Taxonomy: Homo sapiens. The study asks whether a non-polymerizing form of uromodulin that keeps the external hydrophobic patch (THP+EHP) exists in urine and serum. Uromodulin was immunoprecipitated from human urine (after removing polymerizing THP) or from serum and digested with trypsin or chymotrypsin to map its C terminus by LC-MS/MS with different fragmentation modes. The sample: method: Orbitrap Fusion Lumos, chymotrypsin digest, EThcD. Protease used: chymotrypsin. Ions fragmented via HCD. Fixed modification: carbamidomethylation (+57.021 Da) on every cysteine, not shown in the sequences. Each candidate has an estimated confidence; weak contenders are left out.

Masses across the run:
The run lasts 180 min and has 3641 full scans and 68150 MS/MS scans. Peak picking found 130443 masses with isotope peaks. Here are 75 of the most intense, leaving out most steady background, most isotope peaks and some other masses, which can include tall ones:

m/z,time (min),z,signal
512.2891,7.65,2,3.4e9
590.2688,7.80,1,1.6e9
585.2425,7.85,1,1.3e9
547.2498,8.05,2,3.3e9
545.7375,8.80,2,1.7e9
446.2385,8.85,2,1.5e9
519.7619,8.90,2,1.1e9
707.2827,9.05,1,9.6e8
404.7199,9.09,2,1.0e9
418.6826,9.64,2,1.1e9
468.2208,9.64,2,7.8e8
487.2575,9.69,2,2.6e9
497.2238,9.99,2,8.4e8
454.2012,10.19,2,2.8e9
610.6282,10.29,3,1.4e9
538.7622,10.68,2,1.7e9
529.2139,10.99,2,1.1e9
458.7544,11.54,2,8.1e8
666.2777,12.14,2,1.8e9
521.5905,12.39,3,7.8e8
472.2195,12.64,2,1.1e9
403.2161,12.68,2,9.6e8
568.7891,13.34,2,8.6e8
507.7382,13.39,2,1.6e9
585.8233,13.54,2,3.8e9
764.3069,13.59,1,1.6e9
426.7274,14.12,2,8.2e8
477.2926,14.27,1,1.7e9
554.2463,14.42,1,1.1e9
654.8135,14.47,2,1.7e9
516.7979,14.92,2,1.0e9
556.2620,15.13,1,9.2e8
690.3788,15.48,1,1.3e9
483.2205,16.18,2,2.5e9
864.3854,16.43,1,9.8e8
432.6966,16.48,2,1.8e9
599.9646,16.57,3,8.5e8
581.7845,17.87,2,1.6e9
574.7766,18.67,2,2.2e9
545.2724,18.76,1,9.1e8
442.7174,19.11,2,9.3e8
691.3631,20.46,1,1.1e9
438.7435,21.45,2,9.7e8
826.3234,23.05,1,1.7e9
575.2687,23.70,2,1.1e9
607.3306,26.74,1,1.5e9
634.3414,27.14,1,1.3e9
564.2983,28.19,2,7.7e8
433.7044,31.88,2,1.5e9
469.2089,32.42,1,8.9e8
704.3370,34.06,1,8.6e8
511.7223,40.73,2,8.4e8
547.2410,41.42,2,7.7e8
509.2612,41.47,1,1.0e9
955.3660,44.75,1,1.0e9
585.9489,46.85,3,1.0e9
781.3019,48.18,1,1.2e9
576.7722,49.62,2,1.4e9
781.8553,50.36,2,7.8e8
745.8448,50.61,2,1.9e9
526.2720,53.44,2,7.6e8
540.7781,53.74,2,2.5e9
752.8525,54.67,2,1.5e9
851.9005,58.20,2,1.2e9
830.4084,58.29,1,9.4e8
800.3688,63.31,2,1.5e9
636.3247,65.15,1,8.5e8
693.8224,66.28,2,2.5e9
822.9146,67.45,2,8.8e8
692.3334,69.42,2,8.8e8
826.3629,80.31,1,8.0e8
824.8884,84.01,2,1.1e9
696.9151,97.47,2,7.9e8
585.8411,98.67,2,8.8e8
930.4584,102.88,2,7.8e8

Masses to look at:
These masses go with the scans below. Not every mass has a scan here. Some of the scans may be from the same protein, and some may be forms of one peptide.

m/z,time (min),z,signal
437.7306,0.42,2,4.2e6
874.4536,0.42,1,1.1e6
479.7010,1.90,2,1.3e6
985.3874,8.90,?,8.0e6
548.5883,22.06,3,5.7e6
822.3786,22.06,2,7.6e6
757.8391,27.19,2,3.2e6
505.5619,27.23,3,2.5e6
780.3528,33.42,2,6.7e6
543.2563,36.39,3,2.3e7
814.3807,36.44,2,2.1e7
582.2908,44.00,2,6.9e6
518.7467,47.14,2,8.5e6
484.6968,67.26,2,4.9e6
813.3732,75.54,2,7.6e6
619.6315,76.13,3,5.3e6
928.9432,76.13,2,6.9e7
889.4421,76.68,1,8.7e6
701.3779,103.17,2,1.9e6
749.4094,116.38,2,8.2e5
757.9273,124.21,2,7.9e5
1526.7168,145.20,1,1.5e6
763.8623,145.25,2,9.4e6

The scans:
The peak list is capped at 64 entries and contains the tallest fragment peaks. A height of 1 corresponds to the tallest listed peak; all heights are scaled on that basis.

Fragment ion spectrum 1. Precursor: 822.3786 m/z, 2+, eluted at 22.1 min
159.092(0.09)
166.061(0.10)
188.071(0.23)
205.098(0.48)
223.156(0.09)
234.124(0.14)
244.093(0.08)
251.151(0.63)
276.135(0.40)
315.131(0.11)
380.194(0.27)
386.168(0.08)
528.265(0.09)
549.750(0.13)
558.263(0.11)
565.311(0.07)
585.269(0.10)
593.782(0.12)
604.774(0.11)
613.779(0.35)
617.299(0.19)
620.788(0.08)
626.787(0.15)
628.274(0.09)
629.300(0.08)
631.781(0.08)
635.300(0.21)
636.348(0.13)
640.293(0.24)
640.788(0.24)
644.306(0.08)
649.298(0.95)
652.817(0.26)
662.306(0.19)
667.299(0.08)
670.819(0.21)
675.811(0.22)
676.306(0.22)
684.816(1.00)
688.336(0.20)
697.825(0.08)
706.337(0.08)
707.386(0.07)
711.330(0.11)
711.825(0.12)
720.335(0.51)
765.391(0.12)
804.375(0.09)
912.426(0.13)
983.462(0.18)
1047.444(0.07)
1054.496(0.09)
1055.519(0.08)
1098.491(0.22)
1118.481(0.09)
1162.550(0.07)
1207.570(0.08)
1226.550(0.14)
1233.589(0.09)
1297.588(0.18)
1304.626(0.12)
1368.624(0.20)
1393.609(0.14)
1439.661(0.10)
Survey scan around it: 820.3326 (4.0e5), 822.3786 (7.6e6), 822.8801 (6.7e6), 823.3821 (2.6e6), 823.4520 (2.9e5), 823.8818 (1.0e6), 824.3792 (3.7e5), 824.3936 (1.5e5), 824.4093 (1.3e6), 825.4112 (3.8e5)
Fragment matches:
159.09	immonium W
205.10	y1+
223.16	a2+
244.09	int DQ
251.15	b2+
276.14	y2+
315.13	int ADQ
380.19	b3+
386.17	int ADQA
549.75	b10++
565.31	b5+
604.77	b11-H2O++
613.78	b11++
636.35	b6+
640.29	b12-H2O++
640.79	b12-NH3++
649.30	b12++
675.81	b13-H2O++
676.31	b13-NH3++
684.82	b13++
711.33	b14-H2O++
711.83	b14-NH3++
720.34	b14++
765.39	b7+
912.43	b8+
983.46	b9+
1098.49	b10+
1162.55	b11-CH4SO+
1226.55	b11+
1233.59	b12-CH4SO+
1297.59	b12+
1304.63	b13-CH4SO+
1368.62	b13+
1393.61	y13+
1439.66	b14+
Shortlist:
1) LHEGKAEM(ox)ADQAAAW [near certain, 99%]
Protein: Complement C4-B (C4B, P0C0L5)

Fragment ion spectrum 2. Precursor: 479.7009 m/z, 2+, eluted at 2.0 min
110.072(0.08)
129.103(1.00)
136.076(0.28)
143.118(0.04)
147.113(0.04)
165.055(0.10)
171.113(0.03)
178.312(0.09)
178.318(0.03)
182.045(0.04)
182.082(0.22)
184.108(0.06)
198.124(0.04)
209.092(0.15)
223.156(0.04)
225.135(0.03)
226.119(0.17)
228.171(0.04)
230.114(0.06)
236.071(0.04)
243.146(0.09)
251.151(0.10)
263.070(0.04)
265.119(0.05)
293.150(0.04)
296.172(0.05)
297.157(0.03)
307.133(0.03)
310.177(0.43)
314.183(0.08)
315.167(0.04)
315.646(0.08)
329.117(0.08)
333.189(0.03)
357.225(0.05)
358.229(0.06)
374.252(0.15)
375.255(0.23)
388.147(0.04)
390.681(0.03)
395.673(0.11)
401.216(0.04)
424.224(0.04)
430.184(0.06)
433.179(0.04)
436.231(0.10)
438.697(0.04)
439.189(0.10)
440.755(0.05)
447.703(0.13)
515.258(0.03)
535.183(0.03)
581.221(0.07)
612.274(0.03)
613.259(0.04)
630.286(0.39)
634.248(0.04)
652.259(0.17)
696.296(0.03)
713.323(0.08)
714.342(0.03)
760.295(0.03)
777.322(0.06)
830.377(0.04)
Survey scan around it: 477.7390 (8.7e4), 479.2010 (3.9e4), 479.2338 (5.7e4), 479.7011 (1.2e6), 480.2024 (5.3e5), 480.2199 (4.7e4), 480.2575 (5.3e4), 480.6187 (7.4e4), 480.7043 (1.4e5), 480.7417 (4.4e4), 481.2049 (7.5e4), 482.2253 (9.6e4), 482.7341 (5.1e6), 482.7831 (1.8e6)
Fragment matches:
136.08	immonium Y
182.08	y1+
225.14	b2-H2O+
226.12	b2-NH3+
243.15	b2+
265.12	y2-CH4SO+
296.17	b3-H2O+
297.16	b3-NH3+
307.13	b6-NH3++
314.18	b3+
315.65	b6++
329.12	y2+
388.15	int ASND
401.22	b4+
447.70	precursor-CH4SO++
515.26	b5+
581.22	y5-CH4SO+
612.27	b6-H2O+
613.26	b6-NH3+
630.29	b6+
652.26	y6-CH4SO+
713.32	b7-CH4SO+
760.30	b7-NH3+
777.32	b7+
Shortlist:
1) NKASNDM(ox)Y [near certain, 98%]
Protein: Cystatin-C (CST3, P01034)

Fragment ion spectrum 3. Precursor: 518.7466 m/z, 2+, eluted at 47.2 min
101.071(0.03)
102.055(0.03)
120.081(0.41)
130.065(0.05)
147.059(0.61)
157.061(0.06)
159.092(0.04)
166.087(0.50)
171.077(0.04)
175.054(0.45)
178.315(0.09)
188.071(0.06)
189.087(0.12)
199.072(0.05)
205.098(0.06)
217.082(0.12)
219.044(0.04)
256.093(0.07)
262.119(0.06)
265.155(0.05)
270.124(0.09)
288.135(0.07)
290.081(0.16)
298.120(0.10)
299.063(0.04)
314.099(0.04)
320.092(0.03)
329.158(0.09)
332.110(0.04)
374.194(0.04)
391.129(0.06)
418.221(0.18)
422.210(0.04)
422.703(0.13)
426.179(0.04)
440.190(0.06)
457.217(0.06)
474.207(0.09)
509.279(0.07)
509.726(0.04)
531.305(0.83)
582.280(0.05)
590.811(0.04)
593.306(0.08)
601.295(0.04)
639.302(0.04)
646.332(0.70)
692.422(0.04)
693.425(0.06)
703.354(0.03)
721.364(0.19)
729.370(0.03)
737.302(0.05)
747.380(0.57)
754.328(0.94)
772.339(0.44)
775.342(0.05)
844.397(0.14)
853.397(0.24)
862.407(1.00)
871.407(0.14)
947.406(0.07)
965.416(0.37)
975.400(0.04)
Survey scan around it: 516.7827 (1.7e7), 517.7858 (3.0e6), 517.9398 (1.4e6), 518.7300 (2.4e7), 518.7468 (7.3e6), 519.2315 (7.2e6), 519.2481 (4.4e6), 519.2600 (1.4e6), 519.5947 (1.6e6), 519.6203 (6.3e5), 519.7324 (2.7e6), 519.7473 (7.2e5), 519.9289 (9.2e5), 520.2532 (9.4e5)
Fragment matches:
101.07	immonium Q
102.06	a1+
120.08	immonium F
159.09	immonium W
166.09	y1+
265.16	y2+
288.14	a2+
298.12	b2-H2O+
329.16	b5++
426.18	b3-H2O+
457.22	int QRGD
582.28	b4-H2O+
593.31	y5+
639.30	b5-H2O+
703.35	y6-H2O+
721.36	y6+
754.33	b6-H2O+
772.34	b6+
853.40	b7-H2O+
871.41	b7+
Shortlist:
1) EWQRGDVF [near certain, 99%]

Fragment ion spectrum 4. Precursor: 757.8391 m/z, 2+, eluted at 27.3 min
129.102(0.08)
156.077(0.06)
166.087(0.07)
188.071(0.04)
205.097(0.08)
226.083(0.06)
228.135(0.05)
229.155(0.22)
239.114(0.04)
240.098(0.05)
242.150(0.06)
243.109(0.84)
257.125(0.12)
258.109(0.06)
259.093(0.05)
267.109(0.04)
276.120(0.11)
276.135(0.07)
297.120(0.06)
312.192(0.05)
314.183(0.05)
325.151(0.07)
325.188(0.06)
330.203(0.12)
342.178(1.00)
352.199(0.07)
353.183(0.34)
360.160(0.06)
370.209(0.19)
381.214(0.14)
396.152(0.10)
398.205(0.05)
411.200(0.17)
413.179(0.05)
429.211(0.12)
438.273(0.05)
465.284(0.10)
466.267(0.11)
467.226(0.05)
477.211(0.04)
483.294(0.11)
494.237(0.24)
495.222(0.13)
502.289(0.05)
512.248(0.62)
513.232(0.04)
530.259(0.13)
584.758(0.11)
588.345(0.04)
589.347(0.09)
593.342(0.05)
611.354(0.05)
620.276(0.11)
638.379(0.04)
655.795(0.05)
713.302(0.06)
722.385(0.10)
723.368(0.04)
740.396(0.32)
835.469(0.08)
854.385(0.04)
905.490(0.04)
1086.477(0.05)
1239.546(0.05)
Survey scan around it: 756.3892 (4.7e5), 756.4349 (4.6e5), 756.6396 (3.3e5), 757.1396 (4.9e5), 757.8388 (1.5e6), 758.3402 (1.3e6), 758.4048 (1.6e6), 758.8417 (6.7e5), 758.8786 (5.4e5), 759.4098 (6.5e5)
Against scan 1, the neutral mass is about 129.08 Da lighter. Shared peaks include that scan's y1+ and y2+. Shifted by that mass, divided by the ion's charge: scan 1's b9+ to 854.39 (b8+ here), b12++ to 584.76 (b11++ here), b13+ to 1239.55 (b12+ here), b13++ to 620.28 (b12++ here), b14++ to 655.80 (b13++ here).
Fragment matches:
205.10	y1+
239.11	a2+
267.11	b2+
276.14	y2+
584.76	b11++
620.28	b12++
655.80	b13++
854.39	b8+
1239.55	b12+
Shortlist:
1) HEGKAEMADQAAAW [very likely, 90%]
Protein: Complement C4-B (C4B, P0C0L5)

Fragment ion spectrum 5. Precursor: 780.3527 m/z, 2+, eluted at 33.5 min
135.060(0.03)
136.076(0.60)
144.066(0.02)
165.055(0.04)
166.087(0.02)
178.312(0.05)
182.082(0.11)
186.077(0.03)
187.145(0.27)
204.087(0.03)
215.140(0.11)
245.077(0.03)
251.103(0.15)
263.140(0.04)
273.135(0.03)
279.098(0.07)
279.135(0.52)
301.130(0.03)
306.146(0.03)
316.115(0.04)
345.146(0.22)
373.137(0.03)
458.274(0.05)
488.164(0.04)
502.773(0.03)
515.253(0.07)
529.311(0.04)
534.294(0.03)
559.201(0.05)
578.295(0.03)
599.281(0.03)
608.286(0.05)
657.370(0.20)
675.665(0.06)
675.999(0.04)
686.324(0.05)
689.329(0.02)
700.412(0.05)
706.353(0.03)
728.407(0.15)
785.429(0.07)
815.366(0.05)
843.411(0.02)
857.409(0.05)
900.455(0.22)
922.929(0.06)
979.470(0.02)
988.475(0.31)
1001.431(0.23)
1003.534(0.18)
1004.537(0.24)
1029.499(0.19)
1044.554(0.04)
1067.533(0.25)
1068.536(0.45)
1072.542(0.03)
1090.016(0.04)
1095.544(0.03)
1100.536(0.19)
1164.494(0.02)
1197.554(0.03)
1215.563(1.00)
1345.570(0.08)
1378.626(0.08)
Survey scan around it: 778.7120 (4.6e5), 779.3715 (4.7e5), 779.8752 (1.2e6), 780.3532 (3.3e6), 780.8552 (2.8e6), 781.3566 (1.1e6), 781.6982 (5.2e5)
Fragment matches:
136.08	immonium Y
182.08	y1+
187.15	a2+
215.14	b2+
245.08	int DE
251.10	int DY-CO
279.10	int DY
316.12	int DEA
345.15	y2+
373.14	int AGDE
458.27	b4+
515.25	b10++
529.31	b5+
599.28	b12-H2O++
608.29	b12++
657.37	b6+
700.41	a7+
728.41	b7+
785.43	b8+
900.46	b9+
1029.50	b10+
1072.54	a11+
1100.54	b11+
1197.55	b12-H2O+
1215.56	b12+
1345.57	y12+
1378.63	b13+
Shortlist:
1) TISRAQAGDEADYY [near certain, 99%]
Protein: Immunoglobulin lambda variable 3-9 (IGLV3-9, A0A075B6K5)

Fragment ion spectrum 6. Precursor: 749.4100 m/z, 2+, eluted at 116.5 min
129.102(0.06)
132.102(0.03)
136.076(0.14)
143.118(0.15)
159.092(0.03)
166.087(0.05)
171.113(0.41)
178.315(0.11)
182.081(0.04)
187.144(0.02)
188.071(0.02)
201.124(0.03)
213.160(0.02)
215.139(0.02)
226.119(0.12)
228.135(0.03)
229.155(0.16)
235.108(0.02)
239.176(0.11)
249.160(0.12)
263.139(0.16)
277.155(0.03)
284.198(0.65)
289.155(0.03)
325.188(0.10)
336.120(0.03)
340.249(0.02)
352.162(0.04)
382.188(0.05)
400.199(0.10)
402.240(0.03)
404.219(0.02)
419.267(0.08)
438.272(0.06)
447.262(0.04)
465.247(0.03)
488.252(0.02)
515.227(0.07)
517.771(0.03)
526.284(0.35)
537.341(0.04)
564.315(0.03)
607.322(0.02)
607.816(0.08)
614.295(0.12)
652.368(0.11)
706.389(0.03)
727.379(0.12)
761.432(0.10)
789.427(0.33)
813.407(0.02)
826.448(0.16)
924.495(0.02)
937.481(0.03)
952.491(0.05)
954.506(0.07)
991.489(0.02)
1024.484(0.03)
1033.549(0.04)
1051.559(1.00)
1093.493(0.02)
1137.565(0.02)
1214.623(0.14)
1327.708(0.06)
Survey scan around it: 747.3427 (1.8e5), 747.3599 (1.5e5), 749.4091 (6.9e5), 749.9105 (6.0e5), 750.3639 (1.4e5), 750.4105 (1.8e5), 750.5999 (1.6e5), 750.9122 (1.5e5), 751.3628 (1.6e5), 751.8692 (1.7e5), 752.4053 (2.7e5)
Fragment matches:
136.08	immonium Y
143.12	a2+
166.09	y1+
171.11	b2+
213.16	int VL
226.12	int PQ
228.14	int QV
249.16	int LY-CO
263.14	y2+
277.16	int LY
284.20	b3+
325.19	int PQV
352.16	int VDH
382.19	y3-H2O+
400.20	y3+
419.27	a4+
438.27	int PQVI
447.26	b4+
465.25	int IVDH
488.25	int YPQV
515.23	y4+
517.77	y9-NH3++
526.28	y9++
537.34	int PQVIV
607.82	y10++
614.30	y5+
652.37	int PQVIVD
727.38	y6+
826.45	y7+
937.48	y8-NH3+
954.51	y8+
1033.55	y9-H2O+
1051.56	y9+
1214.62	y10+
1327.71	y11+
Shortlist:
1) AVLYPQVIVDHPF [near certain, 99%]
Protein: Neuroserpin (SERPINI1, Q99574)

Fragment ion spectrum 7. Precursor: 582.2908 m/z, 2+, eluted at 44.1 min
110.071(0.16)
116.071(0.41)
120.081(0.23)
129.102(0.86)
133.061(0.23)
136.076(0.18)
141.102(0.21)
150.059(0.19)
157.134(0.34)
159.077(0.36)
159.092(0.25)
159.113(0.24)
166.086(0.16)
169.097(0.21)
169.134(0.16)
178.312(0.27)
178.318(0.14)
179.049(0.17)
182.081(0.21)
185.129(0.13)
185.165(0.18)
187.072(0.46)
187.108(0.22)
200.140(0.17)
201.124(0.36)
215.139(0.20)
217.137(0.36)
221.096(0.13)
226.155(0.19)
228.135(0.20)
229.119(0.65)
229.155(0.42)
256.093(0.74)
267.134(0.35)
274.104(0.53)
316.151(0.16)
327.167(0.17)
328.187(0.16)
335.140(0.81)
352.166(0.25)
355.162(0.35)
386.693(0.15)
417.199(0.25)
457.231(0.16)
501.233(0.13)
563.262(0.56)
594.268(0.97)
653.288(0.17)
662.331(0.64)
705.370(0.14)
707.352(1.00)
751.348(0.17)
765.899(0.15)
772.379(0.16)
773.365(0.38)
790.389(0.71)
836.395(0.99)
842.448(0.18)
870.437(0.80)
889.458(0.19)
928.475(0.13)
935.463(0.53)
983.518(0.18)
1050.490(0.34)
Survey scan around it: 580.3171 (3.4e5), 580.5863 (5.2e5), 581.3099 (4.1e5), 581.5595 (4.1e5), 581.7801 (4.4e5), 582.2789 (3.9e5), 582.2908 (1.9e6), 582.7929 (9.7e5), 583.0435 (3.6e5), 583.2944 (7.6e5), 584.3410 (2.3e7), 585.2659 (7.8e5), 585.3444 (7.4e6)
Fragment matches:
179.05	y1+
201.12	a2+
229.12	b2+
328.19	b3+
457.23	b4+
594.27	y5+
707.35	y6+
836.40	y7+
935.46	y8+
1050.49	y9+
Shortlist:
1) LDVELGRTTC [near certain, 99%]
Protein: Cystatin-C (CST3, P01034)

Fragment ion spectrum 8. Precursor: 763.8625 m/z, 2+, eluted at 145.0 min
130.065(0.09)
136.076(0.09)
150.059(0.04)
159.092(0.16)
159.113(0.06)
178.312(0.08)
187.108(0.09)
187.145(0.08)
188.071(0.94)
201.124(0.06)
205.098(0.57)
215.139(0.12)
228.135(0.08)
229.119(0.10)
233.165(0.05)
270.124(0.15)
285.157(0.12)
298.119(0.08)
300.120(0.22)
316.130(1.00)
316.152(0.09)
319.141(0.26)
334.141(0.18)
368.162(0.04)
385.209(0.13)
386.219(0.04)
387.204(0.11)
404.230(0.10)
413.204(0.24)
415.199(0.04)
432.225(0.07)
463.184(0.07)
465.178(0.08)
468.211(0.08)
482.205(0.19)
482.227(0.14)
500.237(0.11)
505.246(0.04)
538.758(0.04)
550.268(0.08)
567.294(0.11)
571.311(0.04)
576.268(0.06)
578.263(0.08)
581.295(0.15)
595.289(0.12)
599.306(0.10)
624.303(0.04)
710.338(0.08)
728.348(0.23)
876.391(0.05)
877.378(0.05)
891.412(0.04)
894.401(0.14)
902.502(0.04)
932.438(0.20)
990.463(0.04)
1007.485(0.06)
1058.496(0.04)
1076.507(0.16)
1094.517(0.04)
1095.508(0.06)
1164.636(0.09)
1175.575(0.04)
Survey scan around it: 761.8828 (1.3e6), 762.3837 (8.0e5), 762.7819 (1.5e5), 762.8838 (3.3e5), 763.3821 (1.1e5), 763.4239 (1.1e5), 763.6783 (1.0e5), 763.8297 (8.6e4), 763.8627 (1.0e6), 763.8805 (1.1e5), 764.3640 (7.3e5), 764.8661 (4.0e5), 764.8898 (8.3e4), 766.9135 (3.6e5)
Fragment matches:
136.08	immonium Y
159.09	immonium W
205.10	y1+
228.14	b2+
285.16	b3+
300.12	int PSD
316.13	y2-H2O+
316.15	int SDI
319.14	int NGF
334.14	y2+
368.16	int GFY
404.23	a4+
413.20	int PSDI
415.20	b4-NH3+
432.23	b4+
463.18	int YPSD
482.21	int NGFY
500.24	int PSDIS
567.29	a5+
578.26	b5-NH3+
595.29	b5+
599.31	int PSDISV
876.39	b8-H2O+
877.38	b8-NH3+
894.40	b8+
932.44	y8+
990.46	b9-NH3+
1007.49	b9+
1076.51	b10-H2O+
1094.52	b10+
1095.51	y9+
1175.58	b11-H2O+
Shortlist:
1) INGFYPSDISVEW [near certain, 99%]

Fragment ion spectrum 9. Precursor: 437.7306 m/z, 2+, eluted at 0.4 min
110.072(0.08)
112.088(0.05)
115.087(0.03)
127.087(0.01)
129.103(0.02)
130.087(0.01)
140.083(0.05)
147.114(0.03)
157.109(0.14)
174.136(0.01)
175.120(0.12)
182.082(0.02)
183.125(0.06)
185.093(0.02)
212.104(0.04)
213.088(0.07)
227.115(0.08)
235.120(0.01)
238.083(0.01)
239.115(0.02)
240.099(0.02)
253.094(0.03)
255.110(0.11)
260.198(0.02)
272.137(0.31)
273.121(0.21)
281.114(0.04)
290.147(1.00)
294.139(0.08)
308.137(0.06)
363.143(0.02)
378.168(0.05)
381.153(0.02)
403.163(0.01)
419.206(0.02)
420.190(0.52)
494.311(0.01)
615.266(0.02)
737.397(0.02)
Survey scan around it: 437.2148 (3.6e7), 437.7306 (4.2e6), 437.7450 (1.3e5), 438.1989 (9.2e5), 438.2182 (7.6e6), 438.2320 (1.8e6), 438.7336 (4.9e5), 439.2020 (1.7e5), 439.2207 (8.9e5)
Fragment matches:
110.07	immonium H
129.10	y1-H2O+
130.09	y1-NH3+
147.11	y1+
253.09	b2+
260.20	y2+
308.14	b5++
363.14	b3-H2O+
381.15	b3+
494.31	y4+
615.27	b5+
737.40	y6+
Shortlist:
1) HDQPHLK [very likely, 85%]
Protein: Cystatin-C (CST3, P01034)

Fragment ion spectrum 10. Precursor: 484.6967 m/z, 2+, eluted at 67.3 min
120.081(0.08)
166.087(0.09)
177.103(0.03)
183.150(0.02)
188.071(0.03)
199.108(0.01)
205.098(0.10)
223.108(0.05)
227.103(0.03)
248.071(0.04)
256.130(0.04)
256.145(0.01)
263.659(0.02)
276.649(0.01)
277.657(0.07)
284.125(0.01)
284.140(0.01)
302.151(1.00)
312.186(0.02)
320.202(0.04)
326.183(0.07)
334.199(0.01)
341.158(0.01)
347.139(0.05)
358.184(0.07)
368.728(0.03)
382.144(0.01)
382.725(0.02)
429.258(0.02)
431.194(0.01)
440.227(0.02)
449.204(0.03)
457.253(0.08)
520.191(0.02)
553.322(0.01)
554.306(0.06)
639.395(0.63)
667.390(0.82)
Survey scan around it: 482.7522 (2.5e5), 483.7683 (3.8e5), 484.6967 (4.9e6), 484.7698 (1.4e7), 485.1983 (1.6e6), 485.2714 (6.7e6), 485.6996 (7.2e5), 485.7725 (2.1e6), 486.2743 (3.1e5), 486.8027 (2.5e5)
Fragment matches: none made
Shortlist: no reliable match

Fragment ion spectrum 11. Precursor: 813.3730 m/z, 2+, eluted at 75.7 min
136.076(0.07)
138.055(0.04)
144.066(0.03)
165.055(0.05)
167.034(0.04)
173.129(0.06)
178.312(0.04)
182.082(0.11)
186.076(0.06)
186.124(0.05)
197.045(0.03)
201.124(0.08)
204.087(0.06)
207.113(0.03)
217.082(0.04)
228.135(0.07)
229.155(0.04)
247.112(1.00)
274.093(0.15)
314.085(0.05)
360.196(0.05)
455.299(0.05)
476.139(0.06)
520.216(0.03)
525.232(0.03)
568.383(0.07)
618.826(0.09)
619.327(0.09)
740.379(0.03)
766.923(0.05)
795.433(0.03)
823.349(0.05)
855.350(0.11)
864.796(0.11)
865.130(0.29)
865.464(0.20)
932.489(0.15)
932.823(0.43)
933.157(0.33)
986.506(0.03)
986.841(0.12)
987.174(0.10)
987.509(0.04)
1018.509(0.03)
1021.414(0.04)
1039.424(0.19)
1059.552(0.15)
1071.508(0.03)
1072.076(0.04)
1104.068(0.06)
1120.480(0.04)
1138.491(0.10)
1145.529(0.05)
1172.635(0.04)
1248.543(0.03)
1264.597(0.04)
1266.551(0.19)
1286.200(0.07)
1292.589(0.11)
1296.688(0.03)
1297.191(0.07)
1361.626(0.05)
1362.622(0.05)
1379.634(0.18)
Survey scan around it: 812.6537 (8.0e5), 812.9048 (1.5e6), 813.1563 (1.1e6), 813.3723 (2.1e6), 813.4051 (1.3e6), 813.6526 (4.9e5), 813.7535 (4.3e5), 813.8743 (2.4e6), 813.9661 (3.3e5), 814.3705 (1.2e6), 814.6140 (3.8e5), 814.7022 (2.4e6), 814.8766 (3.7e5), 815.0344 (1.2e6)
Fragment matches:
207.11	a2+
247.11	y2+
360.20	y3+
520.22	b9++
823.35	b7+
1021.41	b9-H2O+
1039.42	b9+
1120.48	b10-H2O+
1138.49	b10+
1248.54	b11-H2O+
1266.55	b11+
1361.63	b12-H2O+
1362.62	b12-H2O+ M+1
1379.63	b12+
Shortlist:
1) SFTKDDESEVQIPM [very likely, 90%]
Protein: Neuroserpin (SERPINI1, Q99574)

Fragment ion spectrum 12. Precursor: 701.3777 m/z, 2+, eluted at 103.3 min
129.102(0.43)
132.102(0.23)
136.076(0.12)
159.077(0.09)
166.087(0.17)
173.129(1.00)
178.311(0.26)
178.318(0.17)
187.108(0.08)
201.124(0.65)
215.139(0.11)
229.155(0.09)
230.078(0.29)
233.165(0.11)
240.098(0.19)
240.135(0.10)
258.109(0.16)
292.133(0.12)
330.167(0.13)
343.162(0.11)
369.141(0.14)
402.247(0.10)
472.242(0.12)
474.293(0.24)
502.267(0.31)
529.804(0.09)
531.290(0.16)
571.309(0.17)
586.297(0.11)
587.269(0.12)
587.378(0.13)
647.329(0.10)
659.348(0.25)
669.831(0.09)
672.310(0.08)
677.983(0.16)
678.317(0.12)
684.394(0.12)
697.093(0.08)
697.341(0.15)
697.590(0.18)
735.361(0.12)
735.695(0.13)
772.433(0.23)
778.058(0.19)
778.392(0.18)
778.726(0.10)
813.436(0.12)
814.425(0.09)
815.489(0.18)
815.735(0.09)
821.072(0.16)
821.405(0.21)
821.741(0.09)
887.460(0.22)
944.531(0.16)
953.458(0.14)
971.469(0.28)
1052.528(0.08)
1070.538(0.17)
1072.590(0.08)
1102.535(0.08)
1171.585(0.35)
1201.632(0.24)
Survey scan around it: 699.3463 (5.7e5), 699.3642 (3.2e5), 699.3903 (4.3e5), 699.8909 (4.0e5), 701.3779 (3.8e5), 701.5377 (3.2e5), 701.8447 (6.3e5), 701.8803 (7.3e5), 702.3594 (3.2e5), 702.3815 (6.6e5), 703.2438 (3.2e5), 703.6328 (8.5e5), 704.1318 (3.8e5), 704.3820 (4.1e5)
Fragment matches:
132.10	y1+
173.13	a2+
201.12	b2+
330.17	b3+
472.24	int DLKD
474.29	y4+
586.30	b10++
587.27	b5+
587.38	y5+
684.39	y6-H2O+
815.49	y7+
944.53	y8+
1072.59	y9+
1171.59	b10+
1201.63	y10+
Shortlist:
1) TVEQEIDLKDVL [near certain, 99%]
Protein: Neuroserpin (SERPINI1, Q99574)

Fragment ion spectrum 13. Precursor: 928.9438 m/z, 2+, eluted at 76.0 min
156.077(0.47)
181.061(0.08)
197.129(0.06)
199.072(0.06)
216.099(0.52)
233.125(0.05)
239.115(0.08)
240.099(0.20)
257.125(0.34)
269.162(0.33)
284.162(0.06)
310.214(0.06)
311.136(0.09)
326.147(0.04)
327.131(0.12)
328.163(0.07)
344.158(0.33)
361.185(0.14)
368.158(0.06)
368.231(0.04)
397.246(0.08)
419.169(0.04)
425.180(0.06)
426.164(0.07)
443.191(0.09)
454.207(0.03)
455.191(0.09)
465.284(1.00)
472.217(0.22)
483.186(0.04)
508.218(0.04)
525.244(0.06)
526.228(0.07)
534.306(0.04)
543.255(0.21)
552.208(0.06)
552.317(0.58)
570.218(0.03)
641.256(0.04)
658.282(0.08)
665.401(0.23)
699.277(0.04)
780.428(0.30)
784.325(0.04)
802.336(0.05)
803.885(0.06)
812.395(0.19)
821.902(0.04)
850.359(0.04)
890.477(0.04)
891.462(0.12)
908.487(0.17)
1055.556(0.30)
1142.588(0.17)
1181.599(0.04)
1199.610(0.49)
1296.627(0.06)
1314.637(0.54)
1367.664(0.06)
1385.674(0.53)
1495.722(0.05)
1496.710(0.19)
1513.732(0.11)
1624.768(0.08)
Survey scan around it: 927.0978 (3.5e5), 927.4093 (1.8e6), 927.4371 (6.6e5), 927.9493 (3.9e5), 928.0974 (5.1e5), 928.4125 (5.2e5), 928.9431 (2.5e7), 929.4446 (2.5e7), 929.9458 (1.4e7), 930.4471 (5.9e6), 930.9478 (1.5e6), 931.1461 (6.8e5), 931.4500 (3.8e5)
Fragment matches:
156.08	y1+
197.13	int PV
199.07	b2-NH3+
216.10	b2+
257.13	int QQ
269.16	y2+
284.16	int SPV
310.21	int PVI
326.15	b3-H2O+
327.13	b3-NH3+
328.16	int QQA
344.16	b3+
368.23	y3+
397.25	int LSPV
443.19	int QQAD
454.21	b4-H2O+
455.19	b4-NH3+
465.28	y4+
472.22	b4+
525.24	b5-H2O+
526.23	b5-NH3+
534.31	y5-H2O+
543.26	b5+
552.32	y5+
641.26	b6-NH3+
658.28	b6+
665.40	y6+
780.43	y7+
784.33	b8-H2O+
802.34	b8+
812.40	y15-H2O++
890.48	y8-H2O+
891.46	y8-NH3+
908.49	y8+
1055.56	y9+
1142.59	y10+
1181.60	y11-H2O+
1199.61	y11+
1296.63	y12-H2O+
1314.64	y12+
1367.66	y13-H2O+
1385.67	y13+
1495.72	y14-H2O+
1496.71	y14-NH3+
1513.73	y14+
1624.77	y15-NH3+
Shortlist:
1) SQQQADGSFQDLSPVIH [near certain, 99%]
Protein: Complement C4-B (C4B, P0C0L5)

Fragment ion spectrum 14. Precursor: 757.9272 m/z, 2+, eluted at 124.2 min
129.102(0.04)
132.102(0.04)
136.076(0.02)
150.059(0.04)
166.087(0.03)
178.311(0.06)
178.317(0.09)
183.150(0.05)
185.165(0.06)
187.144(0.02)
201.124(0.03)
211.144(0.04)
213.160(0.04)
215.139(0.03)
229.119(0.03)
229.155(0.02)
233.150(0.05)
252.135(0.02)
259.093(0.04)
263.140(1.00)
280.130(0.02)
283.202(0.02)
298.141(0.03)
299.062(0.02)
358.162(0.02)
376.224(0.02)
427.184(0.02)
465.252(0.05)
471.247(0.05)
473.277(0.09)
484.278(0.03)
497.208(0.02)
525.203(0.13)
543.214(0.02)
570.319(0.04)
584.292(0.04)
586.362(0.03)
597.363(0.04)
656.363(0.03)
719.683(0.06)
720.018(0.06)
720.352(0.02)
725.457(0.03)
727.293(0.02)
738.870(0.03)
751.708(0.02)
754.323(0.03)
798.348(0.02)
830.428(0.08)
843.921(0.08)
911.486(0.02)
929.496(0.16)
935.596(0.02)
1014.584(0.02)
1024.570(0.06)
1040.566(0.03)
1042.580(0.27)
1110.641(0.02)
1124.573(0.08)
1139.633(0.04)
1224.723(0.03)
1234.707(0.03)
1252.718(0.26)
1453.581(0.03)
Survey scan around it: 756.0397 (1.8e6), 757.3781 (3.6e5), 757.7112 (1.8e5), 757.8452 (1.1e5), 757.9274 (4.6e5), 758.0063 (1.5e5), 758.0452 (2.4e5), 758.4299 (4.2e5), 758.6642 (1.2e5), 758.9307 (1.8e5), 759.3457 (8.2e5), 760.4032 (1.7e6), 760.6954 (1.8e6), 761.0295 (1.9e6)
Fragment matches:
166.09	y1+
183.15	int LP-CO
185.17	int VL-CO
201.12	int TV
211.14	int LP
213.16	int VL
263.14	y2+
376.22	y3+
465.25	b9++
473.28	y4+
484.28	int PSTVV
570.32	b11++
586.36	y5+
597.36	int PSTVVL
830.43	b8+
911.49	b9-H2O+
929.50	b9+
1014.58	a10+
1024.57	b10-H2O+
1042.58	b10+
1139.63	b11+
1224.72	a12+
1234.71	b12-H2O+
1252.72	b12+
Shortlist:
1) STEKPSTVVLPLPF [very likely, 90%]
Protein: Podocin (NPHS2, Q9NP85)

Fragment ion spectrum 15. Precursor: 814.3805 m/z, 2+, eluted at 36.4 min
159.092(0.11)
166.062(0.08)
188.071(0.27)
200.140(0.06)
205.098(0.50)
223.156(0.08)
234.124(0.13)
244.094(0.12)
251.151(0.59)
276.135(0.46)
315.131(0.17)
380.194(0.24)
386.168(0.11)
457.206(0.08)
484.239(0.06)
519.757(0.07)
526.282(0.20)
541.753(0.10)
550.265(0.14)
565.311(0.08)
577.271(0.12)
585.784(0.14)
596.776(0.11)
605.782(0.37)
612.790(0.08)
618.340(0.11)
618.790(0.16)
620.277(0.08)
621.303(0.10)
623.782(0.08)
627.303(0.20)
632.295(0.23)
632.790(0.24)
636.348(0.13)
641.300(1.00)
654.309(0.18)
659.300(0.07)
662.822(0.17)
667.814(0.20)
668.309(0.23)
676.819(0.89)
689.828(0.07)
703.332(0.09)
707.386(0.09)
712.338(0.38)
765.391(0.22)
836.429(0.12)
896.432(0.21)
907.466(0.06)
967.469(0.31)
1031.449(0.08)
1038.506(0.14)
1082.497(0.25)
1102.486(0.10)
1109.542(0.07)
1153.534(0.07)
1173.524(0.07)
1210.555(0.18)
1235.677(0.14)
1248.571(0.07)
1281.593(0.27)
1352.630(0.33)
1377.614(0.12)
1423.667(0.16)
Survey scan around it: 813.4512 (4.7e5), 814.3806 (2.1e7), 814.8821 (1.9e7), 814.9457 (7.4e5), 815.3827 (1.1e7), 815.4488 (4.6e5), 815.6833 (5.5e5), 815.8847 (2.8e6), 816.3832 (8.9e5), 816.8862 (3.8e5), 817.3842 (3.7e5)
Against scan 1, the neutral mass is about 16.00 Da lighter. The peaks in common include scan 1's b2+, b3+, b5+, b6+, b7+, y1+ and y2+. Moved by the same mass, divided by the ion's charge: that scan's b8+ to 896.43, b9+ to 967.47, b10+ to 1082.50, b10++ to 541.75, b11+ to 1210.56.
Fragment matches:
159.09	immonium W
200.14	int KA
205.10	y1+
223.16	a2+
244.09	int DQ
251.15	b2+
276.14	y2+
315.13	int ADQ
380.19	b3+
386.17	int ADQA
484.24	b9++
541.75	b10++
565.31	b5+
596.78	b11-H2O++
605.78	b11++
618.34	b6-H2O+
632.30	b12-H2O++
632.79	b12-NH3++
636.35	b6+
641.30	b12++
667.81	b13-H2O++
668.31	b13-NH3++
676.82	b13++
703.33	b14-H2O++
712.34	b14++
765.39	b7+
896.43	b8+
967.47	b9+
1082.50	b10+
1210.56	b11+
1248.57	y12+
1281.59	b12+
1352.63	b13+
1377.61	y13+
1423.67	b14+
Shortlist:
1) LHEGKAEMADQAAAW [near certain, 99%]
Protein: Complement C4-B (C4B, P0C0L5)

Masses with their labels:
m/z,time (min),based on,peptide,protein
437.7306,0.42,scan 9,HDQPHLK,CST3
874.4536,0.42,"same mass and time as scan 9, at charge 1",HDQPHLK,CST3
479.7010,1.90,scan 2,NKASNDM(ox)Y,CST3
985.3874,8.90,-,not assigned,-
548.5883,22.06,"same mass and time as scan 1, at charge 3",LHEGKAEM(ox)ADQAAAW,C4B
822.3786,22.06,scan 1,LHEGKAEM(ox)ADQAAAW,C4B
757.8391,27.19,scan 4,HEGKAEMADQAAAW,C4B
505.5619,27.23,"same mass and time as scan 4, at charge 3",HEGKAEMADQAAAW,C4B
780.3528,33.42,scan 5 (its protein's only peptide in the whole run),TISRAQAGDEADYY,IGLV3-9 (rests on one peptide)
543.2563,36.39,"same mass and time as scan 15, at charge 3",LHEGKAEMADQAAAW,C4B
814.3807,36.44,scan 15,LHEGKAEMADQAAAW,C4B
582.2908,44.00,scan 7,LDVELGRTTC,CST3
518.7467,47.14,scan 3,EWQRGDVF,-
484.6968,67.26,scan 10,not assigned,-
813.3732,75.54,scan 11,SFTKDDESEVQIPM,SERPINI1
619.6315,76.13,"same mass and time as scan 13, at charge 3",SQQQADGSFQDLSPVIH,C4B
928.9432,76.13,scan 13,SQQQADGSFQDLSPVIH,C4B
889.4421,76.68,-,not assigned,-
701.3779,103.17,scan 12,TVEQEIDLKDVL,SERPINI1
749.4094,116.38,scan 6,AVLYPQVIVDHPF,SERPINI1
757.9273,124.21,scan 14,STEKPSTVVLPLPF,NPHS2
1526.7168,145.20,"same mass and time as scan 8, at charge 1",INGFYPSDISVEW,-
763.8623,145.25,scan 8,INGFYPSDISVEW,-

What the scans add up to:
- Scans 1, 4, 13 and 15: 3 peptides of Complement C4-B (C4B, P0C0L5). These scans cover residues 1109-1125 and 1274-1288 of its 1744 residues.
- Scans 2, 7 and 9: 3 peptides of Cystatin-C (CST3, P01034). These scans cover residues 61-68, 90-99 and 112-118 of its 146 residues.
- Scans 6, 11 and 12: 3 peptides of Neuroserpin (SERPINI1, Q99574). These scans cover residues 203-216, 296-307 and 364-376 of its 410 residues.